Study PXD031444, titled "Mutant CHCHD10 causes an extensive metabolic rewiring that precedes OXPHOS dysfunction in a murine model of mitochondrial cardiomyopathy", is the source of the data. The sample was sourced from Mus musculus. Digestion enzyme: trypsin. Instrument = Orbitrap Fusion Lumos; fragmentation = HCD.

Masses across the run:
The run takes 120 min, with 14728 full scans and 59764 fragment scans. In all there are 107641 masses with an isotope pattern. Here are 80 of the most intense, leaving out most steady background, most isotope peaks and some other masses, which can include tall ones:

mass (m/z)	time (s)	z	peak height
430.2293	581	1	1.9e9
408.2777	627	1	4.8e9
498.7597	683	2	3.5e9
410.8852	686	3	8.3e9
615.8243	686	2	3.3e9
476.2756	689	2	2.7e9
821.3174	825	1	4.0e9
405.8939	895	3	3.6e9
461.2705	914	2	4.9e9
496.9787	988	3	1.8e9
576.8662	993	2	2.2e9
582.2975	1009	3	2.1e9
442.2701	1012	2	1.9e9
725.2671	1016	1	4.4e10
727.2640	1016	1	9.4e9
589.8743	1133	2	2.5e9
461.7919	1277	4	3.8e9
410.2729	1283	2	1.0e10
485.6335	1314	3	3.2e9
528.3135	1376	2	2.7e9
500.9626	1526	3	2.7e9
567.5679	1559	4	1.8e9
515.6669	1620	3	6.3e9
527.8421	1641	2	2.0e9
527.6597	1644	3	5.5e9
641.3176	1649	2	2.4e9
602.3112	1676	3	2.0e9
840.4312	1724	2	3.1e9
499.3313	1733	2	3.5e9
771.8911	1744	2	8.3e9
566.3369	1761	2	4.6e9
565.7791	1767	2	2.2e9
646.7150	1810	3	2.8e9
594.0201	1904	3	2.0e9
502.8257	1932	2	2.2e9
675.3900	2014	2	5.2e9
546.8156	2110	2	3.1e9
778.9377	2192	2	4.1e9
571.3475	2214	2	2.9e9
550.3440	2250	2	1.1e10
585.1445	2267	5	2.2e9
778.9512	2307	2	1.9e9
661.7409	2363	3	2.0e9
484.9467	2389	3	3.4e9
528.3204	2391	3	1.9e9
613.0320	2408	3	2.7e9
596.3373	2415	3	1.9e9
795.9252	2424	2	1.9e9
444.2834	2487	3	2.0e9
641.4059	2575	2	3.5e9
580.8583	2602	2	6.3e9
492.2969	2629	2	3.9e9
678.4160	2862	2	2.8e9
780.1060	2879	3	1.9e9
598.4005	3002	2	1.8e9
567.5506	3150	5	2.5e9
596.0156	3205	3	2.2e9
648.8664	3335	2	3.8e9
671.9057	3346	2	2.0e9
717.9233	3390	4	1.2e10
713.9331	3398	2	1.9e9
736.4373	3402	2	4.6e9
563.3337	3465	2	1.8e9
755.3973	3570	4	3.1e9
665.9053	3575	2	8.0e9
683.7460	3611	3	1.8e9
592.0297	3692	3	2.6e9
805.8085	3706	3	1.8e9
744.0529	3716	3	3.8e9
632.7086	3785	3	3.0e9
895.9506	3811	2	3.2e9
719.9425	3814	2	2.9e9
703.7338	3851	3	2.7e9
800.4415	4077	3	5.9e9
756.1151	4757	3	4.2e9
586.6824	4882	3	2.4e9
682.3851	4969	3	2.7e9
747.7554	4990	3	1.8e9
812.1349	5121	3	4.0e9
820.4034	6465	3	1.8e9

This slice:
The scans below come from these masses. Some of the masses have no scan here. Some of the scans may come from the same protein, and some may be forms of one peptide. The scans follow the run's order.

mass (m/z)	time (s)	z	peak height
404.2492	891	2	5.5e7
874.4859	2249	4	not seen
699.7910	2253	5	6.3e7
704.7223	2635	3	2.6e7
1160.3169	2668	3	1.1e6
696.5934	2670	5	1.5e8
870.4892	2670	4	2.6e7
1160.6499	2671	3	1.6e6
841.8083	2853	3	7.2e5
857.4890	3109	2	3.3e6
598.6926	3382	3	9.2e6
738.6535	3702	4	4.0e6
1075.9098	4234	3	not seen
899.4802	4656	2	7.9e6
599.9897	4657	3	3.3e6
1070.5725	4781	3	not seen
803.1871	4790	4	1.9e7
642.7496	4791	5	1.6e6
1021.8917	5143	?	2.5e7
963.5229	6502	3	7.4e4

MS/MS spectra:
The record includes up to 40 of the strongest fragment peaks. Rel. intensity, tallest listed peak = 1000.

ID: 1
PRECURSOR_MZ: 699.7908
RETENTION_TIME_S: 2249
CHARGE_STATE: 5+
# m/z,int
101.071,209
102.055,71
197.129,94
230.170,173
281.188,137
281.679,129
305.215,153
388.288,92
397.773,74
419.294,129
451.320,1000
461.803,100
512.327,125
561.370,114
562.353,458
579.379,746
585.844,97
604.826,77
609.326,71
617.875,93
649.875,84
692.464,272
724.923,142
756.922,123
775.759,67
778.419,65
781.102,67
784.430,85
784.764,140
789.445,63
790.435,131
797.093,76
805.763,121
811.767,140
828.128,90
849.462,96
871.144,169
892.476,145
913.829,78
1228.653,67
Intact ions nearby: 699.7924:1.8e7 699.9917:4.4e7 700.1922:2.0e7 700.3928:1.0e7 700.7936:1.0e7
Peptide: (+304.21)-GK(+304.21)QTM(+15.99)QVDEHARPQTTLEQLQK(+304.21), very strong
Source protein: 3-ketoacyl-CoA thiolase, mitochondrial (Acaa2, Q8BWT1)
Identified fragments: 101.07 [immonium Q], 102.06 [immonium E], 281.68 [y2-17^2], 305.22 [intact tag], 397.77 [b2^2], 451.32 [y1], 461.80 [b3^2], 512.33 [b4^2], 561.37 [y2-18], 562.35 [y2-17], 579.38 [y2], 585.84 [b5^2], 649.88 [b6^2], 692.46 [y3], 756.92 [b8^2], 775.76 [y17^3], 811.77 [b16^3], 849.46 [b17^3], 892.48 [b18^3]

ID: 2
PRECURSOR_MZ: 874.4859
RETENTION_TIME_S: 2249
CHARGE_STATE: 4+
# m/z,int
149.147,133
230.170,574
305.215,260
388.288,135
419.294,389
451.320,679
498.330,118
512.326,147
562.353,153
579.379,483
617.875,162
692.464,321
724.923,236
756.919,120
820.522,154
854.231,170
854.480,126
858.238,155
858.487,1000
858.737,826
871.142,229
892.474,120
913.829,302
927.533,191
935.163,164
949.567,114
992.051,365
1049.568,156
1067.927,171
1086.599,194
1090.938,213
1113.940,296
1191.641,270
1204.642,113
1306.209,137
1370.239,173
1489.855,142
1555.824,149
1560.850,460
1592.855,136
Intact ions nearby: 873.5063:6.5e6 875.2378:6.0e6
Same neutral mass as scan 1, in a different charge state and at about the same time. Shared peaks include that scan's b4^2, b8^2, b18^3, y1, y2 and y3.
Peptide: (+304.21)-GK(+304.21)QTM(+15.99)QVDEHARPQTTLEQLQK(+304.21), strong
Source protein: 3-ketoacyl-CoA thiolase, mitochondrial (Acaa2, Q8BWT1)
Identified fragments: 305.22 [intact tag], 451.32 [y1], 512.33 [b4^2], 562.35 [y2-17], 579.38 [y2], 692.46 [y3], 756.92 [b8^2], 820.52 [y4], 858.49 [precursor-64^4], 858.74 [precursor-64^4 iso1], 892.47 [b18^3], 927.53 [y13^2], 935.16 [b19^3], 949.57 [y5], 992.05 [y14^2], 1049.57 [y15^2], 1489.86 [y10]

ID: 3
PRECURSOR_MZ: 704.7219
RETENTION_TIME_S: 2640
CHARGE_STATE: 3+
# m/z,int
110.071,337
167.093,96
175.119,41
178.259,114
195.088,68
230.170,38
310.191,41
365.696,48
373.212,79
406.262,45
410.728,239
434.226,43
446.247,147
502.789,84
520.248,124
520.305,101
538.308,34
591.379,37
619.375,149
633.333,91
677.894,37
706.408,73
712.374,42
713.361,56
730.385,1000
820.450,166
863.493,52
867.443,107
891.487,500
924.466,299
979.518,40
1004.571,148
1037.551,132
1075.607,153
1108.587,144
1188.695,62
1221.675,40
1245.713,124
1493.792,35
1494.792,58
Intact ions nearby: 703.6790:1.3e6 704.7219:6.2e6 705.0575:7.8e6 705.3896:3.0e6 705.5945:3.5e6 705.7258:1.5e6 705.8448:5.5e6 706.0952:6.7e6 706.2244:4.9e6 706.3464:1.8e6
Peptide: (+304.21)-TNVSGGAIALGHPLGGSGSR, very strong
Source protein: 3-ketoacyl-CoA thiolase, mitochondrial (Acaa2, Q8BWT1)
Identified fragments: 110.07 [immonium H], 167.09 [GH-28 internal], 175.12 [y1], 195.09 [GH internal], 365.70 [y8^2], 406.26 [b1], 434.23 [y9^2], 520.25 [y6], 520.31 [b2], 591.38 [a3], 619.38 [b3], 633.33 [y7], 706.41 [b4], 712.37 [y8-18], 713.36 [y8-17], 730.39 [y8], 820.45 [b6], 863.49 [a7], 867.44 [y9], 891.49 [b7], 924.47 [y10], 1004.57 [b8], 1037.55 [y11], 1075.61 [b9], 1108.59 [y12], 1188.70 [b10], 1221.68 [y13], 1245.71 [b11], 1493.79 [y17], 1494.79 [y17 iso1]

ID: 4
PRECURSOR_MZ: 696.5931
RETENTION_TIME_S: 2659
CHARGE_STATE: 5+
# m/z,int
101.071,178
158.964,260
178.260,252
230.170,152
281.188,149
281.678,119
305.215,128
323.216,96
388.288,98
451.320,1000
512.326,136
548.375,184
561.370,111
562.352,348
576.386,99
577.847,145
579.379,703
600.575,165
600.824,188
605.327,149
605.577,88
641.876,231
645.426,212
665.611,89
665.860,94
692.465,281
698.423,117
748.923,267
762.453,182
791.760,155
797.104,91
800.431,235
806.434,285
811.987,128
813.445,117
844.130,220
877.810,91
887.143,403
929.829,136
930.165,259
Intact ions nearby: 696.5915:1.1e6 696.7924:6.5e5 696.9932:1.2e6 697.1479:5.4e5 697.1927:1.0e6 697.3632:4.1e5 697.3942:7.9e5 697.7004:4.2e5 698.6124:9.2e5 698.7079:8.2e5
Relative to scan 2, the neutral mass is about 15.99 Da lighter. Shared peaks include that scan's b4^2, y1, y2 and y3. Shifted by that mass, divided by the ion's charge: that scan's b8^2 to 748.92, b18^3 to 887.14, b19^3 to 929.83.
Peptide: (+304.21)-GK(+304.21)QTMQVDEHARPQTTLEQLQK(+304.21), very strong
Source protein: 3-ketoacyl-CoA thiolase, mitochondrial (Acaa2, Q8BWT1)
Identified fragments: 101.07 [immonium Q], 281.68 [y2-17^2], 305.22 [intact tag], 451.32 [y1], 512.33 [b4^2], 561.37 [y2-18], 562.35 [y2-17], 577.85 [b5^2], 579.38 [y2], 641.88 [b6^2], 692.47 [y3], 748.92 [b8^2], 806.43 [b16^3], 813.45 [b9^2], 844.13 [b17^3], 887.14 [b18^3], 929.83 [b19^3], 930.17 [b19^3 iso1]

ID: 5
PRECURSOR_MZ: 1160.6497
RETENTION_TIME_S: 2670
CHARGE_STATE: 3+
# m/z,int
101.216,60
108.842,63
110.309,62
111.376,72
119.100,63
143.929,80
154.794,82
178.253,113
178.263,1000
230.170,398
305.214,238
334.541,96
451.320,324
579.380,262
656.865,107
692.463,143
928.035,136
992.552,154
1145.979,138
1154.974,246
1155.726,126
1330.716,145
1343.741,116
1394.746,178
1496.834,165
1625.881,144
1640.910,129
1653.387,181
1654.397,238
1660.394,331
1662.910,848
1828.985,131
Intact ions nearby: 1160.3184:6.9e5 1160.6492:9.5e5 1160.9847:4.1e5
Peptide: (+304.21)-GK(+304.21)QTMQVDEHARPQ(+0.98)TTLEQLQK(+304.21), weak or (+304.21)-GK(+304.21)QTMQVDEHARPQTTLEQLQK(+304.21) isolated at M+1, very weak or (+304.21)-GK(+304.21)QTMQVDEHARPQTTLEQ(+0.98)LQK(+304.21), very weak
Source protein: 3-ketoacyl-CoA thiolase, mitochondrial (Acaa2, Q8BWT1), if the peptide is right
Identified fragments for the leading candidate: 305.21 [intact tag], 451.32 [y1], 579.38 [y2], 692.46 [y3], 928.04 [y13^2], 992.55 [y14^2], 1154.97 [precursor-17^3], 1330.72 [b18^2], 1394.75 [b19^2], 1496.83 [b8], 1625.88 [b9]

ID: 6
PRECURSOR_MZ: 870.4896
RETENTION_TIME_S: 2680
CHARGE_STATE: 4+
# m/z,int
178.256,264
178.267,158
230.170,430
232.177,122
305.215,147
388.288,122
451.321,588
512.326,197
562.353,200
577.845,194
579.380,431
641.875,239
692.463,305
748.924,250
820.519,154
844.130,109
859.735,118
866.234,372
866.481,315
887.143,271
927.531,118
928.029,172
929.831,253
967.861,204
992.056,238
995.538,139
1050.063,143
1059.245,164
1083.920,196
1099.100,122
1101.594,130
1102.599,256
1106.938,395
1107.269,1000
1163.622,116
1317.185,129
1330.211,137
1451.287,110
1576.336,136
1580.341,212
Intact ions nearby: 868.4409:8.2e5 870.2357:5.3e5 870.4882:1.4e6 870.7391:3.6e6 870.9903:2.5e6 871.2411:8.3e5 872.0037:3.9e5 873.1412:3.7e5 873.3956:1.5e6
The same neutral mass as scan 4, at another charge and at about the same time. The peaks in common include that scan's b6^2, b8^2, b17^3, b18^3, b19^3, y1, y2 and y3.
Peptide: (+304.21)-GK(+304.21)QTMQVDEHARPQTTLEQLQK(+304.21), very strong
Source protein: 3-ketoacyl-CoA thiolase, mitochondrial (Acaa2, Q8BWT1)
Identified fragments: 305.22 [intact tag], 451.32 [y1], 512.33 [b4^2], 562.35 [y2-17], 577.85 [b5^2], 579.38 [y2], 641.88 [b6^2], 692.46 [y3], 748.92 [b8^2], 820.52 [y4], 844.13 [b17^3], 866.23 [precursor-17^4], 866.48 [precursor-17^4 iso1], 887.14 [b18^3], 927.53 [y13^2], 928.03 [y13^2 iso1], 929.83 [b19^3], 992.06 [y14^2], 995.54 [b12^2], 1099.10 [y16^2], 1330.21 [b18^2]

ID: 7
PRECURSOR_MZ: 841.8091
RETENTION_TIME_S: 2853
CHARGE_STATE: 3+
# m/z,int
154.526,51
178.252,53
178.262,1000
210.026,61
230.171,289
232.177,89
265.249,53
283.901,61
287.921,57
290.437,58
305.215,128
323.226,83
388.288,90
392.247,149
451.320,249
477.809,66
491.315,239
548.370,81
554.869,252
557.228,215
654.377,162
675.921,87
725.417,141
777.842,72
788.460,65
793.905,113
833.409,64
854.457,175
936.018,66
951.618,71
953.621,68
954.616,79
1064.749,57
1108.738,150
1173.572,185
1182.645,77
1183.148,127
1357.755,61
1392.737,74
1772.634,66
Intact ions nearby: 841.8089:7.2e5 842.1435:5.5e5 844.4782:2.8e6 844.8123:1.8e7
Peptide: (+304.21)-SVYAEGFDGANPQK(+304.21)K(+304.21), very strong
Source protein: Elongator complex protein 4 (Elp4, Q9ER73)
Identified fragments: 305.22 [intact tag], 392.25 [b1], 451.32 [y1], 491.32 [b2], 554.87 [y4^2], 654.38 [b3], 675.92 [y7^2], 725.42 [b4], 854.46 [b5], 1108.74 [y4], 1173.57 [b8]

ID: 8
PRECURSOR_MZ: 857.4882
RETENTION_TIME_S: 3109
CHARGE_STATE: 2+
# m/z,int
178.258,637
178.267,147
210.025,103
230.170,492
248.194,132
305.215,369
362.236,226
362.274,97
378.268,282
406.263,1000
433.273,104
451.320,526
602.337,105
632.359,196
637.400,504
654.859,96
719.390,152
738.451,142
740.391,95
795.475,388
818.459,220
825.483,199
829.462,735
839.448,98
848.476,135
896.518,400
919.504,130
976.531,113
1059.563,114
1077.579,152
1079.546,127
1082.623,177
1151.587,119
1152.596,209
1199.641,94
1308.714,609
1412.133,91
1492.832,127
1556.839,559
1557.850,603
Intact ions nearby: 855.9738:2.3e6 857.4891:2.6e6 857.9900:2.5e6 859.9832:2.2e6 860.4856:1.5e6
Peptide: (+304.21)-TPESVTGTWK(+304.21), very strong
Source protein: V-set and immunoglobulin domain containing 4 (Vsig4, F6TUL9)
Identified fragments: 305.22 [intact tag], 378.27 [a1], 406.26 [b1], 451.32 [y1], 632.36 [b3], 637.40 [y2], 654.86 [y9^2], 719.39 [b4], 738.45 [y3], 795.48 [y4], 818.46 [b5], 848.48 [precursor-18^2], 896.52 [y5], 919.50 [b6], 976.53 [b7], 1059.56 [b8-18], 1077.58 [b8], 1082.62 [y7], 1308.71 [y9]

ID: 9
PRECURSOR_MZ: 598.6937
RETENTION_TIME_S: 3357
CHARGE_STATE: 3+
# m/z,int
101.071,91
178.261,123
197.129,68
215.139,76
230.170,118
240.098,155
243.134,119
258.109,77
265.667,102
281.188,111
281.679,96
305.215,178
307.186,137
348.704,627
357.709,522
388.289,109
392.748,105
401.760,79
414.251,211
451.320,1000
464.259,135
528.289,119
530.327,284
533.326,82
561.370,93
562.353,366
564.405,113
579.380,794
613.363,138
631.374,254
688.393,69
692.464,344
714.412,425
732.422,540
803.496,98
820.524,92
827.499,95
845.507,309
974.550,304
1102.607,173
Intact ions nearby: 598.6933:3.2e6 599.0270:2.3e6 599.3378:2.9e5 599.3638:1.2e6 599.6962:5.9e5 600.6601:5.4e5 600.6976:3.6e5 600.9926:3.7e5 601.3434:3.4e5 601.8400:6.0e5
Relative to scan 4, the neutral mass is about 1684.87 Da lighter. Recurring here: scan 4's y1, y2 and y3.
Peptide: (+304.21)-PQTTLEQLQK(+304.21), very strong
Source protein: 3-ketoacyl-CoA thiolase, mitochondrial (Acaa2, Q8BWT1)
Identified fragments: 101.07 [immonium Q], 197.13 [TL-18 internal], 215.14 [TL internal], 240.10 [EQ-18 internal], 243.13 [LE internal], 258.11 [EQ internal], 281.68 [y2-17^2], 305.22 [intact tag], 451.32 [y1], 530.33 [b2], 561.37 [y2-18], 562.35 [y2-17], 579.38 [y2], 613.36 [b3-18], 631.37 [b3], 688.39 [y9-17^2], 692.46 [y3], 714.41 [b4-18], 732.42 [b4], 803.50 [y4-17], 820.52 [y4], 827.50 [b5-18], 845.51 [b5], 974.55 [b6], 1102.61 [b7]

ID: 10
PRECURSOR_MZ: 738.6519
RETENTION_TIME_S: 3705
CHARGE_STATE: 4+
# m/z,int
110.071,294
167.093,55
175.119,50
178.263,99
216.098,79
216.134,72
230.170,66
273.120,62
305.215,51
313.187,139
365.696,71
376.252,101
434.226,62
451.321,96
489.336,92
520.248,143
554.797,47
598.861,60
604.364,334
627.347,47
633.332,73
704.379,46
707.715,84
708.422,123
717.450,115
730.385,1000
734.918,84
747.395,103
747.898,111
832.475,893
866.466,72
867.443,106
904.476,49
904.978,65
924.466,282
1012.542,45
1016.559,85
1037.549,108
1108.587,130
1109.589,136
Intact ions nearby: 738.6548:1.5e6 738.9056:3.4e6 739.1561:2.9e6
Compared with scan 3, this peptide measures about 839.43 Da heavier. Recurring here: scan 3's y7, y8, y8^2, y9, y9^2, y10, y11 and y12.
Peptide: ALDLDPSK(+304.21)TNVSGGAIALGHPLGGSGSR, strong
Source protein: 3-ketoacyl-CoA thiolase, mitochondrial (Acaa2, Q8BWT1)
Identified fragments: 110.07 [immonium H], 175.12 [y1], 216.10 [TN internal], 273.12 [SGGA internal], 305.22 [intact tag], 313.19 [GAIA internal], 365.70 [y8^2], 434.23 [y9^2], 520.25 [y6], 554.80 [y12^2], 633.33 [y7], 730.39 [y8], 747.40 [y17^2], 747.90 [y17^2 iso1], 867.44 [y9], 904.48 [y20^2], 904.98 [y20^2 iso1], 924.47 [y10], 1037.55 [y11], 1108.59 [y12], 1109.59 [y12 iso1]

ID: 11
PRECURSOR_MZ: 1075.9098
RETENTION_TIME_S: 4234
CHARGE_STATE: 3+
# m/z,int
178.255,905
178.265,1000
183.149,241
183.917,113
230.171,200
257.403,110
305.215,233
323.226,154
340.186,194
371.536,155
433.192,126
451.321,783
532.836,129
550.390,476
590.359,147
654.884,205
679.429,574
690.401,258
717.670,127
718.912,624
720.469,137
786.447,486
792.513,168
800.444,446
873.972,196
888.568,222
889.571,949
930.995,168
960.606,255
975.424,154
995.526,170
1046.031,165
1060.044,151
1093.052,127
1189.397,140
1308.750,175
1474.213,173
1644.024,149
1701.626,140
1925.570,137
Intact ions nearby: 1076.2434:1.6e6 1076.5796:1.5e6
Peptide: (+304.21)-WK(+304.21)AANEAGYFNEEM(+15.99)APIEVK(+304.21), very strong
Source protein: 3-ketoacyl-CoA thiolase, mitochondrial (Acaa2, Q8BWT1)
Identified fragments: 305.22 [intact tag], 340.19 [PIE internal], 451.32 [y1], 550.39 [y2], 590.36 [b5^2], 654.88 [b6^2], 679.43 [y3], 690.40 [b7^2], 718.91 [b8^2], 792.51 [y4], 800.44 [b9^2], 873.97 [b10^2], 889.57 [y5], 931.00 [b11^2], 960.61 [y6], 995.53 [b12^2], 1060.04 [b13^2], 1308.75 [b6]

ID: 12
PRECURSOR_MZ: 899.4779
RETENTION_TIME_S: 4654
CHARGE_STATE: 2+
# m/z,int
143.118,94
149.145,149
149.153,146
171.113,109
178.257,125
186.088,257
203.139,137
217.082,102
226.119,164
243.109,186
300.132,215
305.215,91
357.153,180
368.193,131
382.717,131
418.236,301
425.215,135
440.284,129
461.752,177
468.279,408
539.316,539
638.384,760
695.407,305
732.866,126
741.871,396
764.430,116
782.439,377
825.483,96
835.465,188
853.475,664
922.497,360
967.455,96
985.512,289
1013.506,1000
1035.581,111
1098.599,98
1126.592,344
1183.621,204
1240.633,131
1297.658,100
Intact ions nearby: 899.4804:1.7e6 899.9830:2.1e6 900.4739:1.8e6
Peptide: (+304.21)-YAVGSAC(+57.02)IGGGQGIAL, very strong
Source protein: 3-ketoacyl-CoA thiolase, mitochondrial (Acaa2, Q8BWT1)
Identified fragments: 143.12 [AV-28 internal], 171.11 [AV internal], 186.09 [GQ internal], 203.14 [y2], 243.11 [GGQ internal], 300.13 [GGGQ internal], 305.22 [intact tag], 440.28 [a1], 468.28 [b1], 539.32 [b2], 638.38 [b3], 695.41 [b4], 764.43 [b5-18], 782.44 [b5], 825.48 [a6], 835.47 [b6-18], 853.48 [b6], 985.51 [a7], 1013.51 [b7], 1098.60 [a8], 1126.59 [b8], 1183.62 [b9], 1240.63 [b10], 1297.66 [b11]

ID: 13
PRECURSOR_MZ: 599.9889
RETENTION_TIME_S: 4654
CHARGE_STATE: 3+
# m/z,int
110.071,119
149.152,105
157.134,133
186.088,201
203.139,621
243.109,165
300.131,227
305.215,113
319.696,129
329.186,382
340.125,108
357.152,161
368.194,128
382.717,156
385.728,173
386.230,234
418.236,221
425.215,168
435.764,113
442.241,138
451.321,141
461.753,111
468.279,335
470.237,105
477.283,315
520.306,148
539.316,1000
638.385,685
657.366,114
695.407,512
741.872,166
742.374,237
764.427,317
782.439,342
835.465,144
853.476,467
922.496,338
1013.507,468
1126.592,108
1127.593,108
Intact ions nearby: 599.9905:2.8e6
Same neutral mass as scan 12, at another charge and at about the same time. The peaks in common include that scan's b2, b3, b4, b5, b6, b7, b8 and y2.
Peptide: (+304.21)-YAVGSAC(+57.02)IGGGQGIAL, very strong
Source protein: 3-ketoacyl-CoA thiolase, mitochondrial (Acaa2, Q8BWT1)
Identified fragments: 186.09 [GQ internal], 203.14 [y2], 243.11 [GGQ internal], 300.13 [GGGQ internal], 305.22 [intact tag], 468.28 [b1], 539.32 [b2], 638.39 [b3], 695.41 [b4], 764.43 [b5-18], 782.44 [b5], 835.47 [b6-18], 853.48 [b6], 1013.51 [b7], 1126.59 [b8], 1127.59 [b8 iso1]

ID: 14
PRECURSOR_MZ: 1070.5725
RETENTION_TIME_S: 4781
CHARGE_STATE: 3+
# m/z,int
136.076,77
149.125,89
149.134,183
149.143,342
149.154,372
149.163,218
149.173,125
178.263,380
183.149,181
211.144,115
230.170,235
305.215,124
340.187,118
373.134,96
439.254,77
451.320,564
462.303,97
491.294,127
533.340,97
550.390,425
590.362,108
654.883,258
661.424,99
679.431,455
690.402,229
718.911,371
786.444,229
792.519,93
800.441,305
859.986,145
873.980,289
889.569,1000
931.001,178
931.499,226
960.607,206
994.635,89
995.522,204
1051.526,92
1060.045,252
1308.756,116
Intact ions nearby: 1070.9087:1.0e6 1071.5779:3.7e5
Against scan 11, the neutral mass is about 16.01 Da lighter. Shared peaks include scan 11's b12^2, b13^2, y1, y2, y3, y4, y5 and y6.
Peptide: (+304.21)-WK(+304.21)AANEAGYFNEEMAPIEVK(+304.21), strong
Source protein: 3-ketoacyl-CoA thiolase, mitochondrial (Acaa2, Q8BWT1)
Identified fragments: 136.08 [immonium Y], 183.15 [PI-28 internal], 211.14 [PI internal], 305.22 [intact tag], 340.19 [PIE internal], 373.13 [NEE internal], 439.25 [PIEV internal], 451.32 [y1], 462.30 [b2^2], 491.29 [b1], 533.34 [b4^2], 550.39 [y2], 590.36 [b5^2], 654.88 [b6^2], 661.42 [y3-18], 679.43 [y3], 690.40 [b7^2], 718.91 [b8^2], 792.52 [y4], 800.44 [b9^2], 873.98 [b10^2], 889.57 [y5], 931.00 [b11^2], 931.50 [b11^2 iso1], 960.61 [y6], 994.64 [b3], 995.52 [b12^2], 1051.53 [b13-17^2], 1060.05 [b13^2], 1308.76 [b6]

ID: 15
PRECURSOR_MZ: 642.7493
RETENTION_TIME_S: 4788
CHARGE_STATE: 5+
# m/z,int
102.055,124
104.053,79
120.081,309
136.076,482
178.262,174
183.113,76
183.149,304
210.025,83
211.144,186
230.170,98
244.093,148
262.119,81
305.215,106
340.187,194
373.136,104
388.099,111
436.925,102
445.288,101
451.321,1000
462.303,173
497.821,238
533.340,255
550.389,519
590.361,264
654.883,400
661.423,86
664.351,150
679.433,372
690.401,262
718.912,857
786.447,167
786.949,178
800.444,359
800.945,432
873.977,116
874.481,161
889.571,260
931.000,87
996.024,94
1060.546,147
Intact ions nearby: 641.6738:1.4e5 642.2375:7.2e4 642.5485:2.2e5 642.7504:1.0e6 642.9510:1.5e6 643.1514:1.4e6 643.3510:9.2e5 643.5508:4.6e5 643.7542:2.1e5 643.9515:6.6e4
The same neutral mass as scan 14, in a different charge state and at about the same time. Shared peaks include scan 14's b8^2, b9^2, b10^2, b11^2, y1, y2, y3 and y5.
Peptide: (+304.21)-WK(+304.21)AANEAGYFNEEMAPIEVK(+304.21), very strong
Source protein: 3-ketoacyl-CoA thiolase, mitochondrial (Acaa2, Q8BWT1)
Identified fragments: 102.06 [immonium E], 104.05 [immonium M], 120.08 [immonium F], 136.08 [immonium Y], 183.15 [PI-28 internal], 211.14 [PI internal], 244.09 [NE internal], 262.12 [FN internal], 305.22 [intact tag], 340.19 [PIE internal], 373.14 [NEE internal], 445.29 [y5^2], 451.32 [y1], 462.30 [b2^2], 497.82 [b3^2], 533.34 [b4^2], 550.39 [y2], 590.36 [b5^2], 654.88 [b6^2], 661.42 [y3-18], 679.43 [y3], 690.40 [b7^2], 718.91 [b8^2], 800.44 [b9^2], 800.95 [b9^2 iso1], 873.98 [b10^2], 874.48 [b10^2 iso1], 889.57 [y5], 931.00 [b11^2]

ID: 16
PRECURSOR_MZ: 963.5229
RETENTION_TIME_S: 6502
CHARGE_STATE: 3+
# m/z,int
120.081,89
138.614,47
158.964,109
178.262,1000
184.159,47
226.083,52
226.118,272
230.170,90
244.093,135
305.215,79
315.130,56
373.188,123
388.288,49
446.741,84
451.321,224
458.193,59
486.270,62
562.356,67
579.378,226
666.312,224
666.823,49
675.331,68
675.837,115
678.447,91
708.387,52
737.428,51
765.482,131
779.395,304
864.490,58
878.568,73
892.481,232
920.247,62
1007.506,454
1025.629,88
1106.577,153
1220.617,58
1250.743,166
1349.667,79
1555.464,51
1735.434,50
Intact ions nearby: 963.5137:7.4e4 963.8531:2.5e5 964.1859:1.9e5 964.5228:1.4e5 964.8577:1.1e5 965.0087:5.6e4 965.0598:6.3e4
Peptide: (+304.21)-DMDLIDVNEAFAPQFLSVQK(+304.21), very strong
Source protein: 3-ketoacyl-CoA thiolase, mitochondrial (Acaa2, Q8BWT1)
Identified fragments: 120.08 [immonium F], 226.08 [NE-18 internal], 226.12 [PQ internal], 244.09 [NE internal], 305.22 [intact tag], 315.13 [NEA internal], 373.19 [PQF internal], 451.32 [y1], 486.27 [PQFL internal], 562.36 [y2-17], 579.38 [y2], 666.31 [b3], 678.45 [y3], 765.48 [y4], 779.40 [b4], 864.49 [a5], 878.57 [y5], 892.48 [b5], 1007.51 [b6], 1025.63 [y6], 1106.58 [b7], 1220.62 [b8], 1250.74 [y8], 1349.67 [b9]

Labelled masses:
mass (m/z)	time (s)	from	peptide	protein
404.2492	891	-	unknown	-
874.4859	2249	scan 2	(+304.21)-GK(+304.21)QTM(+15.99)QVDEHARPQTTLEQLQK(+304.21)	Acaa2
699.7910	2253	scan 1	(+304.21)-GK(+304.21)QTM(+15.99)QVDEHARPQTTLEQLQK(+304.21)	Acaa2
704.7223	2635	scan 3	(+304.21)-TNVSGGAIALGHPLGGSGSR	Acaa2
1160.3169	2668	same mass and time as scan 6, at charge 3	(+304.21)-GK(+304.21)QTMQVDEHARPQTTLEQLQK(+304.21)	Acaa2
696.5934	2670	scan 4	(+304.21)-GK(+304.21)QTMQVDEHARPQTTLEQLQK(+304.21)	Acaa2
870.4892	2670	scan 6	(+304.21)-GK(+304.21)QTMQVDEHARPQTTLEQLQK(+304.21)	Acaa2
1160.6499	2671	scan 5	(+304.21)-GK(+304.21)QTMQVDEHARPQ(+0.98)TTLEQLQK(+304.21) (only a guess)	Acaa2, if the peptide is right
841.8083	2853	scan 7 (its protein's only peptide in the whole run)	(+304.21)-SVYAEGFDGANPQK(+304.21)K(+304.21)	Elp4 (rests on one peptide)
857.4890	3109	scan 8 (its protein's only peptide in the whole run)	(+304.21)-TPESVTGTWK(+304.21)	Vsig4 (rests on one peptide)
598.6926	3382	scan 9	(+304.21)-PQTTLEQLQK(+304.21)	Acaa2
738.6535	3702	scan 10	ALDLDPSK(+304.21)TNVSGGAIALGHPLGGSGSR	Acaa2
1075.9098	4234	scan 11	(+304.21)-WK(+304.21)AANEAGYFNEEM(+15.99)APIEVK(+304.21)	Acaa2
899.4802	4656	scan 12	(+304.21)-YAVGSAC(+57.02)IGGGQGIAL	Acaa2
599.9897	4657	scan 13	(+304.21)-YAVGSAC(+57.02)IGGGQGIAL	Acaa2
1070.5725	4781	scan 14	(+304.21)-WK(+304.21)AANEAGYFNEEMAPIEVK(+304.21)	Acaa2
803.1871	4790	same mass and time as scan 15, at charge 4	(+304.21)-WK(+304.21)AANEAGYFNEEMAPIEVK(+304.21)	Acaa2
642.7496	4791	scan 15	(+304.21)-WK(+304.21)AANEAGYFNEEMAPIEVK(+304.21)	Acaa2
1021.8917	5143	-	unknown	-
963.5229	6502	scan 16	(+304.21)-DMDLIDVNEAFAPQFLSVQK(+304.21)	Acaa2

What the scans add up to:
- Scans 1, 2, 3, 4, 6, 9, 10, 11, 12, 13, 14, 15 and 16: 7 peptides of 3-ketoacyl-CoA thiolase, mitochondrial (Acaa2, Q8BWT1). These scans cover residues 190-209, 213-234, 313-360 and 376-391 of its 397 residues. Scan 5 may belong here too.